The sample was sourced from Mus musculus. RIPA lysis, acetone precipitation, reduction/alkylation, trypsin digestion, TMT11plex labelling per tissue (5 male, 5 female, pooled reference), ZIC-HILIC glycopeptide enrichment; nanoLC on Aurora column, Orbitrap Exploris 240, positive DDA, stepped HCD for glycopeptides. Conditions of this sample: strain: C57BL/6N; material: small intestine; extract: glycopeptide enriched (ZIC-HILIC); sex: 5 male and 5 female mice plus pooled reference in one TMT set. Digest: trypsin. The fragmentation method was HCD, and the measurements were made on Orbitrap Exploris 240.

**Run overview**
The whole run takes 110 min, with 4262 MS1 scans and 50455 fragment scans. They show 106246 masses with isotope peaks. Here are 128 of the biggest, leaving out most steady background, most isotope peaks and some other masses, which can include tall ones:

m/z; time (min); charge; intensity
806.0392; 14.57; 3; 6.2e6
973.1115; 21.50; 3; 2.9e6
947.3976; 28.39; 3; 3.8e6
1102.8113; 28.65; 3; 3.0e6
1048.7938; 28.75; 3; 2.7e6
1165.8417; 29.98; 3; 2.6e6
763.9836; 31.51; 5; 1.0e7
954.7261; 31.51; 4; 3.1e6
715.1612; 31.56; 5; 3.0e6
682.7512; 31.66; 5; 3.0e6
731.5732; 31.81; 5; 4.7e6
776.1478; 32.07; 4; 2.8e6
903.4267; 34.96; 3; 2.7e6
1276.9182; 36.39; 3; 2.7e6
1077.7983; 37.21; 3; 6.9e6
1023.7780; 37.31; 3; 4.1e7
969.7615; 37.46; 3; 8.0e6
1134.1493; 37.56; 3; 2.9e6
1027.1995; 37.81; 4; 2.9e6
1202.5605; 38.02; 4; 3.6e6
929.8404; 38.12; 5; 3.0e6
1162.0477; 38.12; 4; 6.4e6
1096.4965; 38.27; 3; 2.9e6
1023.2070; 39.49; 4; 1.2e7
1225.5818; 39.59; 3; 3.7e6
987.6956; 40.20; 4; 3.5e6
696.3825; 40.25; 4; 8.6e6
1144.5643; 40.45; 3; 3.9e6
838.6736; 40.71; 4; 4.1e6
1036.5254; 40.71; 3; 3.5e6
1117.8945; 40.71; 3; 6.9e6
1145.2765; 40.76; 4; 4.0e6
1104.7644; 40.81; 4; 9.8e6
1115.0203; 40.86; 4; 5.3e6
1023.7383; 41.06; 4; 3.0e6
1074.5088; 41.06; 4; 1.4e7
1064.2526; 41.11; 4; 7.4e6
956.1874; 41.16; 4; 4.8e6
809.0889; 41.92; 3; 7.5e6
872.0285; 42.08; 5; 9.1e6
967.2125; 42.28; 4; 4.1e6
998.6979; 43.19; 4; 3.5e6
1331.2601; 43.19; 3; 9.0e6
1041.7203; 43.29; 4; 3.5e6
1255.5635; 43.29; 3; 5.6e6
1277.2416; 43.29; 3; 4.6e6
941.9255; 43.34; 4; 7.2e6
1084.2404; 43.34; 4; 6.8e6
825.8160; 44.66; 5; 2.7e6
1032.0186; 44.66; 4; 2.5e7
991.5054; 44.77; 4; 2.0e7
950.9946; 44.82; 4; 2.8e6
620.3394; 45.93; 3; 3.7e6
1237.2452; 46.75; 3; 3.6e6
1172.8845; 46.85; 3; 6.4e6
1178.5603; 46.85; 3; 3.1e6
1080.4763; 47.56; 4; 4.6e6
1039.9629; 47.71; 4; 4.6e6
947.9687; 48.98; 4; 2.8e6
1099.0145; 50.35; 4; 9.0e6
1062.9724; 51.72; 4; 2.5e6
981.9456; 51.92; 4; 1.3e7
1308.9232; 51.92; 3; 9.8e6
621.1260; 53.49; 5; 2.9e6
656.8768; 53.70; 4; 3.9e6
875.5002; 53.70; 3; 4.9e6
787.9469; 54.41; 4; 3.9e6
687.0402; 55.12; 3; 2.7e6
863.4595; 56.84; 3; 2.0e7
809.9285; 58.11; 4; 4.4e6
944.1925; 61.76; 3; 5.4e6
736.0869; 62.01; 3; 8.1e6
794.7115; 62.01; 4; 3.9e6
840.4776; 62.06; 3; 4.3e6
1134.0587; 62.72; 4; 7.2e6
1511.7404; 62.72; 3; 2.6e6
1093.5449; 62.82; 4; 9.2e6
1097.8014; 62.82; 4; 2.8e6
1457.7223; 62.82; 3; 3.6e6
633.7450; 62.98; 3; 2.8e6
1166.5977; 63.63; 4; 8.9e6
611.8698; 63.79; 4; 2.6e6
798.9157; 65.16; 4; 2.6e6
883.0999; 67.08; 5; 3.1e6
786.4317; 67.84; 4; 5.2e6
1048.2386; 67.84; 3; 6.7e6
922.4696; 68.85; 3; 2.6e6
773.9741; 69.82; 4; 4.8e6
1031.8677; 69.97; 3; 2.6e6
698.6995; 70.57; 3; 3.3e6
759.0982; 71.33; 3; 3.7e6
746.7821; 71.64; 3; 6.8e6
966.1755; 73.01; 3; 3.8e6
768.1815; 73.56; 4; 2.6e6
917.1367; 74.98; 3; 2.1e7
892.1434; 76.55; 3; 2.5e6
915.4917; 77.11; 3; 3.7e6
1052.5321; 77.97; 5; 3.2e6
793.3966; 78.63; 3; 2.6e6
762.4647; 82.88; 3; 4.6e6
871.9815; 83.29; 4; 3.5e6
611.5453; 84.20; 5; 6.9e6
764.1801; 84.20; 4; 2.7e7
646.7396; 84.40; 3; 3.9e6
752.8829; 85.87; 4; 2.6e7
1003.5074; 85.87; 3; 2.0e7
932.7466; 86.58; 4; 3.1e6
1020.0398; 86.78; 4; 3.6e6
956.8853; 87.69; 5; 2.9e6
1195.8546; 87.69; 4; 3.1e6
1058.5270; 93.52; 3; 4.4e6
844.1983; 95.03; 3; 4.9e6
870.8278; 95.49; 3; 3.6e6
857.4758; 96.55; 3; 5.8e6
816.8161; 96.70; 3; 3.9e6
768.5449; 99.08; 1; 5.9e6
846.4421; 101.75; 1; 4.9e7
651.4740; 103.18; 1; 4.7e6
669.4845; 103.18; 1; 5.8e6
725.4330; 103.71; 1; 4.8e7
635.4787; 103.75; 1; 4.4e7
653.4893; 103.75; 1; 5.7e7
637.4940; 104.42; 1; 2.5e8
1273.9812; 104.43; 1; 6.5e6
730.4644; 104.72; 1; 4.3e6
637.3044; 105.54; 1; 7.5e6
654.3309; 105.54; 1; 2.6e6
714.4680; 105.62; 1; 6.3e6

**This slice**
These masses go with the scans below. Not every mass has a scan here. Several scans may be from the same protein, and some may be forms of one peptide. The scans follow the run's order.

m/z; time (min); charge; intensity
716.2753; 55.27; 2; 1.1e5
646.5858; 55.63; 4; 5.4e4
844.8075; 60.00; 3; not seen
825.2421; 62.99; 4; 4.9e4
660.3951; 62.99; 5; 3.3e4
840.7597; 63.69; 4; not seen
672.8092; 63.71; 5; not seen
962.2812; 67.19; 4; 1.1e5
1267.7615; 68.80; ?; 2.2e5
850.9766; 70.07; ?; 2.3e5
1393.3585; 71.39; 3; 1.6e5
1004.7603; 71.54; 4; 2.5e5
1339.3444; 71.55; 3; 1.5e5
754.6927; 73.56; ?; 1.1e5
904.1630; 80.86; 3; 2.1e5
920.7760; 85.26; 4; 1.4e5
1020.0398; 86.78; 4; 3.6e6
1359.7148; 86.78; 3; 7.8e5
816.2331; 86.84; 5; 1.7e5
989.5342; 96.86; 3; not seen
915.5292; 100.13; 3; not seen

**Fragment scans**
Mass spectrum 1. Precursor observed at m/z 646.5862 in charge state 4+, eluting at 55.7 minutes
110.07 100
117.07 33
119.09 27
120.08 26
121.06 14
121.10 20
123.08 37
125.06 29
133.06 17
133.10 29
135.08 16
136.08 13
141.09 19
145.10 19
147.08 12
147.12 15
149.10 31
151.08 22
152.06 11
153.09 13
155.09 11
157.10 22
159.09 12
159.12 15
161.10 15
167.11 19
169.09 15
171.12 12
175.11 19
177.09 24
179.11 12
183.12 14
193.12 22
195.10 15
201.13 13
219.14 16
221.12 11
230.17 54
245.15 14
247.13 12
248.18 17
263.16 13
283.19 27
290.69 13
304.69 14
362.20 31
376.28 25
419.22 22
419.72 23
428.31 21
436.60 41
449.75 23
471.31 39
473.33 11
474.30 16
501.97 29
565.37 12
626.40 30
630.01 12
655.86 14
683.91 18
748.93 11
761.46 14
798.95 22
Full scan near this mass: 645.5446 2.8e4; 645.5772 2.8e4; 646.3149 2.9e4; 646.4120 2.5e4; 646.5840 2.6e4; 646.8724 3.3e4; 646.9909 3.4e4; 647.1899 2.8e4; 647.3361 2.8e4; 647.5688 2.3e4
What each peak is: 110.07 [H immonium], 120.08 [F immonium], 136.08 [Y immonium], 230.17 [intact tag], 283.19 [b3++], 428.31 [b2], 449.75 [b6++], 565.37 [b3], 655.86 [y9++]
Peptide call: [TMT6plex]-VVHAFDMEDLGDK[TMT6plex]AVYC[Carbamidomethyl]R
Estimated confidence: 60%
Competing matches: anything else (confidence 40%)

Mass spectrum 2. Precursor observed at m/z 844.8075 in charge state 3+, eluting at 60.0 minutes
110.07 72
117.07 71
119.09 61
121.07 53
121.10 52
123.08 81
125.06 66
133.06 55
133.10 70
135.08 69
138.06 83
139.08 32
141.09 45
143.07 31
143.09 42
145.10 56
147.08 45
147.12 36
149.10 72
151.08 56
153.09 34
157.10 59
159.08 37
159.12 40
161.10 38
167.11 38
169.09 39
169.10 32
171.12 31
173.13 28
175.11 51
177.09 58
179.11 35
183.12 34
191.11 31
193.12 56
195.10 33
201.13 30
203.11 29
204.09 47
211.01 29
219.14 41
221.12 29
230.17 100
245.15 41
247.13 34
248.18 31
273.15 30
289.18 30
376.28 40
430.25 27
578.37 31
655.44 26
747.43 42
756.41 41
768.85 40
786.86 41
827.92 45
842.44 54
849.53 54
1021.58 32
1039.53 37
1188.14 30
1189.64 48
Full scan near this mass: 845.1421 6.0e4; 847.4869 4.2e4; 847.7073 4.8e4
What each peak is: 230.17 [intact tag], 376.28 [y1], 430.25 [b2], 578.37 [y3], 747.43 [y10++], 756.41 [b9++], 842.44 [b11++], 849.53 [y6], 1021.58 [y8], 1039.53 [b7]
Peptide call: [TMT6plex]-EAFSLFDK[TMT6plex]DGDGTITTK[TMT6plex]
Estimated confidence: 90%
Competing matches: none found

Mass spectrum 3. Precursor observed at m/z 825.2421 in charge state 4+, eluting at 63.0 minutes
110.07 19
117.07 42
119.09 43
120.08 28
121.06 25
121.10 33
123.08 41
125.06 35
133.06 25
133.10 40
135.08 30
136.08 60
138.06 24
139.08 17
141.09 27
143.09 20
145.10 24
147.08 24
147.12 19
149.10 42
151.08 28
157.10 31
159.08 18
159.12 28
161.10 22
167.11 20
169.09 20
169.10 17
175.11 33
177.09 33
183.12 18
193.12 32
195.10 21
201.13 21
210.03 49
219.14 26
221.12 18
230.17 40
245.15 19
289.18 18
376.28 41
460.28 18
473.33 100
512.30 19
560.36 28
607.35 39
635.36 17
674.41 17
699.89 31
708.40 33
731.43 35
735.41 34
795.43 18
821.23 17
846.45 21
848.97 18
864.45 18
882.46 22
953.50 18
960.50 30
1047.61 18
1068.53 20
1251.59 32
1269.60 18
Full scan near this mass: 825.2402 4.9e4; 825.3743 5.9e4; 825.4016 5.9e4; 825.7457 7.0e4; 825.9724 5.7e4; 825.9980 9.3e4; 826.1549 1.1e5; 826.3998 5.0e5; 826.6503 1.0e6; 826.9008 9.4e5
What each peak is: 120.08 [F immonium], 136.08 [Y immonium], 230.17 [intact tag], 376.28 [y1], 512.30 [b5++], 635.36 [b7++], 699.89 [b8++], 735.41 [b9++], 848.97 [b11++]
Peptide call: [TMT6plex]-GK[TMT6plex]YSEVFEAINITNNEK[TMT6plex]VVVK[TMT6plex]
Estimated confidence: 90%
Competing matches: none found

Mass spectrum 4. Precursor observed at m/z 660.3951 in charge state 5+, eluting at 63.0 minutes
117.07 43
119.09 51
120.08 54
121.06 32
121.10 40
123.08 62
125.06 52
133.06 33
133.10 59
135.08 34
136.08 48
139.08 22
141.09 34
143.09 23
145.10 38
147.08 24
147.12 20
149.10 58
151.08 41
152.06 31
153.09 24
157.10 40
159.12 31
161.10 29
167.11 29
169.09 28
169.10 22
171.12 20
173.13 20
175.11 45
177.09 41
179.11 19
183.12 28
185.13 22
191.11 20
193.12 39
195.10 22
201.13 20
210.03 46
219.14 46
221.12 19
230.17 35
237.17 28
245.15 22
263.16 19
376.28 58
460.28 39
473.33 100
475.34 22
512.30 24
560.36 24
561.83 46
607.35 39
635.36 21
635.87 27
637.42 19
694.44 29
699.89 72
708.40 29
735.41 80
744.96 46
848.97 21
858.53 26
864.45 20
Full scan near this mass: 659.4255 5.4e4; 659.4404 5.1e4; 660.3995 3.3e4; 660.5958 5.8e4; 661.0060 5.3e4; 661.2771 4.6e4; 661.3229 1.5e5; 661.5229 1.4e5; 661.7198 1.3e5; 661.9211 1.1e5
The same neutral mass as scan 3, at another charge and at about the same time. Shared peaks include that scan's b5++, b7++, b8++, b9++, b11++ and y1.
What each peak is: 120.08 [F immonium], 136.08 [Y immonium], 230.17 [intact tag], 376.28 [y1], 475.34 [y2], 512.30 [b5++], 561.83 [b6++], 635.36 [b7++], 635.87 [b7++ isotope], 637.42 [y7++], 694.44 [y8++], 699.89 [b8++], 735.41 [b9++], 744.96 [y9++], 848.97 [b11++], 858.53 [y11++]
Peptide call: [TMT6plex]-GK[TMT6plex]YSEVFEAINITNNEK[TMT6plex]VVVK[TMT6plex]
Estimated confidence: 99%
Competing matches: none found

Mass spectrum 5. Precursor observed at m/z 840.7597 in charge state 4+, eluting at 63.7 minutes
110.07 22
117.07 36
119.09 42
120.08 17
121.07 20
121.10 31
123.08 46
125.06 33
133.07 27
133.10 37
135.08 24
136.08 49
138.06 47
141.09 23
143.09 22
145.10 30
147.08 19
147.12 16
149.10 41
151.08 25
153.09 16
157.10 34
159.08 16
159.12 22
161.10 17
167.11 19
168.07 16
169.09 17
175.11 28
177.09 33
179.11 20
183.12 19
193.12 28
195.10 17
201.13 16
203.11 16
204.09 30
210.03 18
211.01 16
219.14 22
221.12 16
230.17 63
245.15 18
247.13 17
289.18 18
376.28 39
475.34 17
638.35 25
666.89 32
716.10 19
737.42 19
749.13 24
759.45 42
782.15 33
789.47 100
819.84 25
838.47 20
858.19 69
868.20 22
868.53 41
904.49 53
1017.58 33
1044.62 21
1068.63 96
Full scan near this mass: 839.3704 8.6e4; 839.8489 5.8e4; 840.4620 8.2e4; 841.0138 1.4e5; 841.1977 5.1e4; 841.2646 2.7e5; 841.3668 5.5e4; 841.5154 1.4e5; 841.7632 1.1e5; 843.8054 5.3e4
What each peak is: 230.17 [intact tag], 376.28 [y1], 475.34 [y2], 666.89 [b8++], 716.10 [b13+++], 749.13 [b14+++], 759.45 [b5], 782.15 [b15+++], 789.47 [y5], 819.84 [b16+++]
Peptide call: [TMT6plex]-SLTLDTK[TMT6plex]DLTIEK[TMT6plex]VVINGQEVK[TMT6plex]
Estimated confidence: 90%
Competing matches: none found

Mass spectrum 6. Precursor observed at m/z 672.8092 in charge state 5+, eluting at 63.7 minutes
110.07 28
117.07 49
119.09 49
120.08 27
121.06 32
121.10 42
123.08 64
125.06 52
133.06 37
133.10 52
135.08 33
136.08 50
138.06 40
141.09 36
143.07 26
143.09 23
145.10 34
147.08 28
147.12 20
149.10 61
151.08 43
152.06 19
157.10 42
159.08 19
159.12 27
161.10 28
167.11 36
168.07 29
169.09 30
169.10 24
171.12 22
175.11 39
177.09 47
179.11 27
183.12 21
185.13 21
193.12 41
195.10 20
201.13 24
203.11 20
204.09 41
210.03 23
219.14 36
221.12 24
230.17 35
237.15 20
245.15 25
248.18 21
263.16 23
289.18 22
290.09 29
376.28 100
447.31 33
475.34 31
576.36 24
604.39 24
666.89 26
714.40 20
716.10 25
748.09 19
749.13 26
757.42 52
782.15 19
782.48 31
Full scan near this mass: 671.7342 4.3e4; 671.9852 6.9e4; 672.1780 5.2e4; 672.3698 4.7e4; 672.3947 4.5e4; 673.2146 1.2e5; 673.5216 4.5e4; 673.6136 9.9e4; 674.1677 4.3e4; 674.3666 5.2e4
The same neutral mass as scan 5, at another charge and at about the same time. Shared peaks include that scan's b8++, b13+++, b14+++, b15+++, y1 and y2.
What each peak is: 230.17 [intact tag], 376.28 [y1], 475.34 [y2], 604.39 [y3], 666.89 [b8++], 716.10 [b13+++], 749.13 [b14+++], 782.15 [b15+++], 782.48 [b15+++ isotope]
Peptide call: [TMT6plex]-SLTLDTK[TMT6plex]DLTIEK[TMT6plex]VVINGQEVK[TMT6plex]
Estimated confidence: 90%
Competing matches: none found

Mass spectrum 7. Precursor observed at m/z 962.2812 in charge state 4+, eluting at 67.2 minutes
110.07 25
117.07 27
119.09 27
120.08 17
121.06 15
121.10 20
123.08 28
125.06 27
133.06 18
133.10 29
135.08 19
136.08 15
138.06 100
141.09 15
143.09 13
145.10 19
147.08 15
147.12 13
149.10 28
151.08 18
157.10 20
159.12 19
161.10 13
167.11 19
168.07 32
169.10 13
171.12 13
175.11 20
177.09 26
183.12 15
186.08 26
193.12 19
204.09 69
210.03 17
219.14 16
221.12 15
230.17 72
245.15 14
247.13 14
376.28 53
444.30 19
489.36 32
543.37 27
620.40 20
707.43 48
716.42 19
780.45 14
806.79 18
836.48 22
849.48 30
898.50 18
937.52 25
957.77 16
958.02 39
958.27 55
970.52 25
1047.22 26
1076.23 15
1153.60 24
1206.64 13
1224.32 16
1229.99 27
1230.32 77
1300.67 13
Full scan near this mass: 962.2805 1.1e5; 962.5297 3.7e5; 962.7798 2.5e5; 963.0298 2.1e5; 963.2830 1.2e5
What each peak is: 120.08 [F immonium], 230.17 [intact tag], 376.28 [y1], 444.30 [b2], 489.36 [y2], 543.37 [b3], 620.40 [y3], 707.43 [y4], 716.42 [b8++], 780.45 [b9++], 836.48 [y5], 849.48 [b16+++], 898.50 [b17+++], 937.52 [y6], 957.77 [parent-H2O++++], 958.02 [parent-NH3++++], 958.27 [parent-NH3++++ isotope], 970.52 [b19+++], 1047.22 [b21+++], 1076.23 [b22+++], 1153.60 [y8], 1300.67 [y9]
Peptide call: [TMT6plex]-TLVWSEK[TMT6plex]EQVEK[TMT6plex]SANEFSETESMLK[TMT6plex]
Estimated confidence: 99%
Competing matches: none found

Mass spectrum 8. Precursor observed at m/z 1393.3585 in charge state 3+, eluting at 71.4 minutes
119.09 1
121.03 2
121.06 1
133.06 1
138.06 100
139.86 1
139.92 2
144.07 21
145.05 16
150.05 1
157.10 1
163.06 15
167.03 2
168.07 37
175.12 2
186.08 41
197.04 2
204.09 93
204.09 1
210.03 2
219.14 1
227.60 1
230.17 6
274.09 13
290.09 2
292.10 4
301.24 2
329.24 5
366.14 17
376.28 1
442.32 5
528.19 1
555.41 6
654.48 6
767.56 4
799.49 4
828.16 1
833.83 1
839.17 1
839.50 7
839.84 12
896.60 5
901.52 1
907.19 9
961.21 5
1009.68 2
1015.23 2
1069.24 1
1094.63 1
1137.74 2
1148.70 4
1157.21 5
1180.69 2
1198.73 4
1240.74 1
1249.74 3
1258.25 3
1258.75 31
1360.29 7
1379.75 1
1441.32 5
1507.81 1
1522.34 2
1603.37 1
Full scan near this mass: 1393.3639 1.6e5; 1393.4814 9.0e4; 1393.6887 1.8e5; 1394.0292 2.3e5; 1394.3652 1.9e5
What each peak is: 138.06 [ox HexNAc fragment], 144.07 [ox HexNAc fragment], 168.07 [ox HexNAc-2H2O], 175.12 [y1], 186.08 [ox HexNAc-H2O], 204.09 [ox HexNAc], 230.17 [intact tag], 301.24 [a1], 329.24 [b1], 366.14 [ox HexHexNAc], 442.32 [b2], 528.19 [ox Hex2HexNAc], 555.41 [b3], 654.48 [b4], 767.56 [b5], 839.50 [Y1+++], 839.84 [Y1+++ isotope], 896.60 [b6], 907.19 [Y2+++], 961.21 [Y3+++], 1009.68 [b7], 1015.23 [Y4+++], 1069.24 [Y5+++], 1137.74 [b8], 1157.21 [Y0++], 1258.75 [Y1++], 1360.29 [Y2++], 1441.32 [Y3++], 1522.34 [Y4++], 1603.37 [Y5++]
Peptide call: [TMT6plex]-VLLVLELQGLQK[TMT6plex]NMTR plus an N-glycan near 1865 Da; its composition is open
Estimated confidence: 90%
Competing matches: none found

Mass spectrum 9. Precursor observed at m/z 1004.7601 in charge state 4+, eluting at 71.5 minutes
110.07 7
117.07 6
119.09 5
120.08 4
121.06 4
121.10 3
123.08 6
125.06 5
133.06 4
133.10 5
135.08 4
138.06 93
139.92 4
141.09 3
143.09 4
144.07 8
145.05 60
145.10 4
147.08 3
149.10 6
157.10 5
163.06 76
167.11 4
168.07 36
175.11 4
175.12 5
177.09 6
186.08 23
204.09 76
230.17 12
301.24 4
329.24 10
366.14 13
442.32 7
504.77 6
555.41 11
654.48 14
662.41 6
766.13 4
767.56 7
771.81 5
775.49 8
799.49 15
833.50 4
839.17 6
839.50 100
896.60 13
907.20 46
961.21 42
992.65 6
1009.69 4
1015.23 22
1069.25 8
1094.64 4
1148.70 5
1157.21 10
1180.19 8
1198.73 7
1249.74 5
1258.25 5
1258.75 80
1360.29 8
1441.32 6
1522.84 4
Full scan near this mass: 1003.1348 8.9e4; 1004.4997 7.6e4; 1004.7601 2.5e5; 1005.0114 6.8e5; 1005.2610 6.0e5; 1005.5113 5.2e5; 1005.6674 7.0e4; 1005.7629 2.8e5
What each peak is: none made
Peptide call: no reliable match

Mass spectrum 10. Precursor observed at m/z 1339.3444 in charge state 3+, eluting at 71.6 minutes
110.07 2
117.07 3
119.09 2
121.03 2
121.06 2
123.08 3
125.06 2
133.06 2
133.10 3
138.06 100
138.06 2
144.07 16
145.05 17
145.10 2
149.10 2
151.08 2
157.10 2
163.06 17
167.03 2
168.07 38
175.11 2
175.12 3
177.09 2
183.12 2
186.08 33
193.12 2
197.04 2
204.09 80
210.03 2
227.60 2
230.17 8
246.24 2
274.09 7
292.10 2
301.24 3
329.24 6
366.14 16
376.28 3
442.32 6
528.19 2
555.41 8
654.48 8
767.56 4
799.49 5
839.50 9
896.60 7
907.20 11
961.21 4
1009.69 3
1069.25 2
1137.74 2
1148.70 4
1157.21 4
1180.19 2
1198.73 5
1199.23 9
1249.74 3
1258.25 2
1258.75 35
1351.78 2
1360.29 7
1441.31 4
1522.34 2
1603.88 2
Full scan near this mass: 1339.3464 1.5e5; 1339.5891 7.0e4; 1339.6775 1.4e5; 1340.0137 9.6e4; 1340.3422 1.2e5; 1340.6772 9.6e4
What each peak is: 138.06 [ox HexNAc fragment], 144.07 [ox HexNAc fragment], 168.07 [ox HexNAc-2H2O], 175.12 [y1], 186.08 [ox HexNAc-H2O], 204.09 [ox HexNAc], 230.17 [intact tag], 301.24 [a1], 329.24 [b1], 366.14 [ox HexHexNAc], 442.32 [b2], 528.19 [ox Hex2HexNAc], 555.41 [b3], 654.48 [b4], 767.56 [b5], 839.50 [Y1+++], 896.60 [b6], 907.20 [Y2+++], 961.21 [Y3+++], 1009.69 [b7], 1069.25 [Y5+++], 1137.74 [b8], 1157.21 [Y0++], 1258.75 [Y1++], 1360.29 [Y2++], 1441.31 [Y3++], 1522.34 [Y4++]
Peptide call: [TMT6plex]-VLLVLELQGLQK[TMT6plex]NMTR, glycosylated (about 1703 Da of glycan, composition uncertain)
Estimated confidence: 90%
Competing matches: none found

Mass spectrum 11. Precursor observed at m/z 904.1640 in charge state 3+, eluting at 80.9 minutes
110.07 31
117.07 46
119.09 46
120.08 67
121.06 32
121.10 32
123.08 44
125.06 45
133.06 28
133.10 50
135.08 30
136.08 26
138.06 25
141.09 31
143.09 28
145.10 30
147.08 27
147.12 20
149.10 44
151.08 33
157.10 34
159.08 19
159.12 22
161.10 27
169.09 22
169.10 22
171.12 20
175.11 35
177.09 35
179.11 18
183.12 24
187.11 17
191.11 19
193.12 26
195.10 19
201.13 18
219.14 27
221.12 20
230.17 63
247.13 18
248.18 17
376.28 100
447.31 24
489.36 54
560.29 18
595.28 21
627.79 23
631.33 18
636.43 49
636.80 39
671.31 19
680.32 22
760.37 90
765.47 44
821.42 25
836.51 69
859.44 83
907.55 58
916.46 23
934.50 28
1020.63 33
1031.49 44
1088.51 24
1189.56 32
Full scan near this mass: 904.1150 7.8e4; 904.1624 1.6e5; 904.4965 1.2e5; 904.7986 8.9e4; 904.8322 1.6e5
What each peak is: 120.08 [F immonium], 230.17 [intact tag], 376.28 [y1], 489.36 [y2], 560.29 [b3], 631.33 [b4], 636.43 [y3], 760.37 [b5], 765.47 [y4], 836.51 [y5], 859.44 [b6], 907.55 [y6], 916.46 [b7], 1020.63 [y7], 1031.49 [b8], 1088.51 [b9], 1189.56 [b10]
Peptide call: [TMT6plex]-SQDAEVGDGTTSVTLLAAEFLK[TMT6plex]
Estimated confidence: 99%
Competing matches: none found

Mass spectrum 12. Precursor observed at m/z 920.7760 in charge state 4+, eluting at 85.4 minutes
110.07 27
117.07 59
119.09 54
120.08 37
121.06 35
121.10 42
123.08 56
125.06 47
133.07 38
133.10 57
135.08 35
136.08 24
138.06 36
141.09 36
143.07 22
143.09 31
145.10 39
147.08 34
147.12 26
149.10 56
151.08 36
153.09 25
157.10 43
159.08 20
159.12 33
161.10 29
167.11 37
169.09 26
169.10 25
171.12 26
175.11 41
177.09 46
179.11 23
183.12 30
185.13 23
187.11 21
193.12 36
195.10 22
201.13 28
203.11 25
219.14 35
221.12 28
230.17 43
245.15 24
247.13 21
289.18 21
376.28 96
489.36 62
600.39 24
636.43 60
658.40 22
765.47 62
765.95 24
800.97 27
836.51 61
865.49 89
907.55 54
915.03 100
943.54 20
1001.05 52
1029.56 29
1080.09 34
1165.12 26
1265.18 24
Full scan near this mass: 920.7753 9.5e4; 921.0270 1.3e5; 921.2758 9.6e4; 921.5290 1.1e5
Against scan 11, the neutral mass is about 969.60 Da heavier. Recurring here: that scan's y1, y2, y3, y4, y5 and y6.
What each peak is: 120.08 [F immonium], 230.17 [intact tag], 376.28 [y1], 489.36 [y2], 600.39 [b7++], 636.43 [y3], 658.40 [b4], 765.47 [y4], 800.97 [b11++], 836.51 [y5], 865.49 [b12++], 907.55 [y6], 915.03 [b13++], 943.54 [b14++], 1001.05 [b15++], 1029.56 [b16++], 1080.09 [b17++], 1165.12 [b19-H2O++], 1265.18 [b21-H2O++]
Peptide call: [TMT6plex]-TLVDIAK[TMT6plex]SQDAEVGDGTTSVTLLAAEFLK[TMT6plex]
Estimated confidence: 99%
Competing matches: none found

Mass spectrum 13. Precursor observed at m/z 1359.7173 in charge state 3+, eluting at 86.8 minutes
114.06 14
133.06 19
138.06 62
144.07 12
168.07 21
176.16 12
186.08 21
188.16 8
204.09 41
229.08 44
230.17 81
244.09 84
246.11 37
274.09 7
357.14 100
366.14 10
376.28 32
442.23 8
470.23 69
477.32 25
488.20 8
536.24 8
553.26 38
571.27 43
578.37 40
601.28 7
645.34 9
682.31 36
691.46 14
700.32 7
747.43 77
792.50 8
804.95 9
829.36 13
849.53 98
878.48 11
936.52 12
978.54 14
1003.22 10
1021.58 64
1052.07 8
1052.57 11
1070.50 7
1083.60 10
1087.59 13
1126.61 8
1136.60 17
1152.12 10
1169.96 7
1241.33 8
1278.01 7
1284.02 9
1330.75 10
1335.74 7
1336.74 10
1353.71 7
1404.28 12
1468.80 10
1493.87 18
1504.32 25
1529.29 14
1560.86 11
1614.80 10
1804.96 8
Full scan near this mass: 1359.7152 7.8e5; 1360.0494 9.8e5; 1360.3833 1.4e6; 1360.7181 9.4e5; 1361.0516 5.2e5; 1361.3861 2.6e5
Relative to scan 2, this peptide measures about 1544.73 Da heavier. Shared peaks include scan 2's y1, y3, y6, y8 and y10++. Shifted by that mass, divided by the ion's charge: that scan's b11++ to 1614.80 (b24++ here).
What each peak is: 114.06 [b1], 229.08 [b2], 230.17 [intact tag], 244.09 [int. DQ], 357.14 [b3], 376.28 [y1], 442.23 [a4], 470.23 [b4], 477.32 [y2], 488.20 [int. TEEQ], 553.26 [b5-H2O], 571.27 [b5], 578.37 [y3], 645.34 [int. DK[TMT6plex]DG], 682.31 [b6-H2O], 691.46 [y4], 700.32 [b6], 747.43 [y10++], 792.50 [y5], 804.95 [y11++], 829.36 [b7], 849.53 [y6], 878.48 [y12++], 978.54 [y14++], 1021.58 [y8], 1052.07 [y15++], 1052.57 [y15++ isotope], 1070.50 [b9], 1087.59 [y16++], 1136.60 [y9], 1152.12 [y17++], 1330.75 [y18++], 1353.71 [parent-H2O+++], 1404.28 [y19++], 1468.80 [y20++], 1493.87 [y10], 1504.32 [y21++], 1560.86 [y22++], 1614.80 [b24++]
Peptide call: [Acetyl]-ADQLTEEQIAEFK[TMT6plex]EAFSLFDK[TMT6plex]DGDGTITTK[TMT6plex]
Estimated confidence: 99%
Competing matches: none found

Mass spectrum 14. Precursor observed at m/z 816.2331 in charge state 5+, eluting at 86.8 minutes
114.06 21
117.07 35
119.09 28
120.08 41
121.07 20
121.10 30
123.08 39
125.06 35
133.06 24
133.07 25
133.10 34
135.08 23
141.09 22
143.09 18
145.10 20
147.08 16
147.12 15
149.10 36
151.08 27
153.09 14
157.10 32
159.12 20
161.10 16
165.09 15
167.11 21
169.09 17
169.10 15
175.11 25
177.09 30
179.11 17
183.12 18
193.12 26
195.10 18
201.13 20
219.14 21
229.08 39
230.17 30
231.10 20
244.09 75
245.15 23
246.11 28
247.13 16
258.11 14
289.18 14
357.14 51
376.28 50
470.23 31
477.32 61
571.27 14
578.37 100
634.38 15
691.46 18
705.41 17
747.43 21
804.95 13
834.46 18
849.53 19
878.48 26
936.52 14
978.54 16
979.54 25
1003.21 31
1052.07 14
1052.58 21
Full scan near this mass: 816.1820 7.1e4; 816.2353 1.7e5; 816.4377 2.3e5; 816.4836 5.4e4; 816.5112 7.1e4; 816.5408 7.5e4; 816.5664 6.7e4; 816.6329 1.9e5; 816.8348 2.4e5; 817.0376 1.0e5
Same neutral mass as scan 13, at another charge and at about the same time. Shared peaks include that scan's y3, y4, y6, y10++, y11++, y12++, y14++ and y15++.
What each peak is: 114.06 [b1], 120.08 [F immonium], 229.08 [b2], 230.17 [intact tag], 357.14 [b3], 376.28 [y1], 470.23 [b4], 477.32 [y2], 571.27 [b5], 578.37 [y3], 634.38 [int. EFK[TMT6plex]], 691.46 [y4], 705.41 [int. AEFK[TMT6plex]], 747.43 [y10++], 804.95 [y11++], 849.53 [y6], 878.48 [y12++], 936.52 [y19+++], 978.54 [y14++], 979.54 [y20+++], 1003.21 [y21+++], 1052.07 [y15++], 1052.58 [y15++ isotope]
Peptide call: [Acetyl]-ADQLTEEQIAEFK[TMT6plex]EAFSLFDK[TMT6plex]DGDGTITTK[TMT6plex]
Estimated confidence: 99%
Competing matches: none found

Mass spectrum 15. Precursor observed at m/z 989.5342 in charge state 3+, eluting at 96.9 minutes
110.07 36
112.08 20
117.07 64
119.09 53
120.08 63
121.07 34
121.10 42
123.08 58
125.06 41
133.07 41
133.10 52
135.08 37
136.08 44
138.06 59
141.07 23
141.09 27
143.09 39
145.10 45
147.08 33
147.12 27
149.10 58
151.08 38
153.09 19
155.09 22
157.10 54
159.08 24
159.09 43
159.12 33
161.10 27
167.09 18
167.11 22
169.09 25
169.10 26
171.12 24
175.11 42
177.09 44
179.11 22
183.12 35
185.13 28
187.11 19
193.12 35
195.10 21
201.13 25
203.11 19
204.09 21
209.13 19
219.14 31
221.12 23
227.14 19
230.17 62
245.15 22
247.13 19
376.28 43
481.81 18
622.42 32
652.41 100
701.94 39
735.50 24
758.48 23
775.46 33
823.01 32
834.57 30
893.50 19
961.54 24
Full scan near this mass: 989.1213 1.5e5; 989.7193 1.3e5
What each peak is: 120.08 [F immonium], 159.09 [W immonium], 230.17 [intact tag], 376.28 [y1], 775.46 [b5], 893.50 [y7], 961.54 [b6]
Peptide call: [TMT6plex]-DLGIFWLNAAETWVDISSNTAGK[TMT6plex]
Estimated confidence: 60%
Competing matches: [TMT6plex]-AK[TMT6plex]SQMIQNTVEQISLC[Carbamidomethyl]RAAM[Oxidation]GR (confidence 15%); anything else (confidence 25%)

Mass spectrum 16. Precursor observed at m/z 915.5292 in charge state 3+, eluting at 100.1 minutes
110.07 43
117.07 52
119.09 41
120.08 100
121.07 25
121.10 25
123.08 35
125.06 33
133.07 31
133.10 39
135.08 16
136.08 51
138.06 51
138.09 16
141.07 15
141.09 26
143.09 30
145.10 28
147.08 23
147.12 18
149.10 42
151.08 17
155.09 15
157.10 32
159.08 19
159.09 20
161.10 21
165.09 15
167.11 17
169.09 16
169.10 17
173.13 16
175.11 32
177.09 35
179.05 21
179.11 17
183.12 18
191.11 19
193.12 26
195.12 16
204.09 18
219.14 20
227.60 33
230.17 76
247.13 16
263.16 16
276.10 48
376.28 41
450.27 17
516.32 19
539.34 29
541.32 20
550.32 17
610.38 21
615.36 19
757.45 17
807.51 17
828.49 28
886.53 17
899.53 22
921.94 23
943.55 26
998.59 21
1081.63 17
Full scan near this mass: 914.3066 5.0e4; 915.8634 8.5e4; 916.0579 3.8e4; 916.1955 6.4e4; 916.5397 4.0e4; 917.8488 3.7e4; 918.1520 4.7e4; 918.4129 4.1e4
What each peak is: 120.08 [F immonium], 136.08 [Y immonium], 159.09 [W immonium], 230.17 [intact tag], 376.28 [y1], 539.34 [y2], 610.38 [y3], 757.45 [b4], 828.49 [b5], 886.53 [y5], 899.53 [b6], 943.55 [y6], 998.59 [b7], 1081.63 [b8-H2O]
Peptide call: [TMT6plex]-VEWIAAVTFAAGTAALGYLAYK[TMT6plex]
Estimated confidence: 90%
Competing matches: none found

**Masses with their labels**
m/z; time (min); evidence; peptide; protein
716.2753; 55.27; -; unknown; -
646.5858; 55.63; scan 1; [TMT6plex]-VVHAFDMEDLGDK[TMT6plex]AVYC[Carbamidomethyl]R (uncertain); Cisd1, if the peptide is right
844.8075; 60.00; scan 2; [TMT6plex]-EAFSLFDK[TMT6plex]DGDGTITTK[TMT6plex]; Calm1
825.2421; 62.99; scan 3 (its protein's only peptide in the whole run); [TMT6plex]-GK[TMT6plex]YSEVFEAINITNNEK[TMT6plex]VVVK[TMT6plex]; Csnk2a1 (rests on one peptide)
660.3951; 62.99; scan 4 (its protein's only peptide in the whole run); [TMT6plex]-GK[TMT6plex]YSEVFEAINITNNEK[TMT6plex]VVVK[TMT6plex]; Csnk2a1 (rests on one peptide)
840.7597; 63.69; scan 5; [TMT6plex]-SLTLDTK[TMT6plex]DLTIEK[TMT6plex]VVINGQEVK[TMT6plex]; Lta4h
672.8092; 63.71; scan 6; [TMT6plex]-SLTLDTK[TMT6plex]DLTIEK[TMT6plex]VVINGQEVK[TMT6plex]; Lta4h
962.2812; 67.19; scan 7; [TMT6plex]-TLVWSEK[TMT6plex]EQVEK[TMT6plex]SANEFSETESMLK[TMT6plex]; Lta4h
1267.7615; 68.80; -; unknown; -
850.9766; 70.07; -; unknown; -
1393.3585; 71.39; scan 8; [TMT6plex]-VLLVLELQGLQK[TMT6plex]NMTR with an N-glycan of about 1865 Da, composition not settled; Ganab
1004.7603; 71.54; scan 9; unknown; -
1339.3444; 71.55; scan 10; [TMT6plex]-VLLVLELQGLQK[TMT6plex]NMTR, glycosylated (about 1703 Da of glycan, composition uncertain); Ganab
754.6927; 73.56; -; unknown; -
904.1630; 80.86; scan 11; [TMT6plex]-SQDAEVGDGTTSVTLLAAEFLK[TMT6plex]; Cct7
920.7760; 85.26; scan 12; [TMT6plex]-TLVDIAK[TMT6plex]SQDAEVGDGTTSVTLLAAEFLK[TMT6plex]; Cct7
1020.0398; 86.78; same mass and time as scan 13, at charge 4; [Acetyl]-ADQLTEEQIAEFK[TMT6plex]EAFSLFDK[TMT6plex]DGDGTITTK[TMT6plex]; Calm1
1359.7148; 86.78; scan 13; [Acetyl]-ADQLTEEQIAEFK[TMT6plex]EAFSLFDK[TMT6plex]DGDGTITTK[TMT6plex]; Calm1
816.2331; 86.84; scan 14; [Acetyl]-ADQLTEEQIAEFK[TMT6plex]EAFSLFDK[TMT6plex]DGDGTITTK[TMT6plex]; Calm1
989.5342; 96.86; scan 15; [TMT6plex]-DLGIFWLNAAETWVDISSNTAGK[TMT6plex] (uncertain); Ganab, if the peptide is right
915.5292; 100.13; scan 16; [TMT6plex]-VEWIAAVTFAAGTAALGYLAYK[TMT6plex]; Cisd1

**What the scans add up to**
- Scans 2, 13 and 14: 2 peptides of Calmodulin-1 (Calm1, P0DP26). These scans cover residues 2-31 of its 149 residues.
- Scans 5, 6 and 7: 2 peptides of Leukotriene A-4 hydrolase (Lta4h, P24527). These scans cover residues 52-73 and 219-243 of its 611 residues.
- Scans 11 and 12: 2 peptides of T-complex protein 1 subunit eta (Cct7, P80313). These scans cover residues 78-106 of its 544 residues.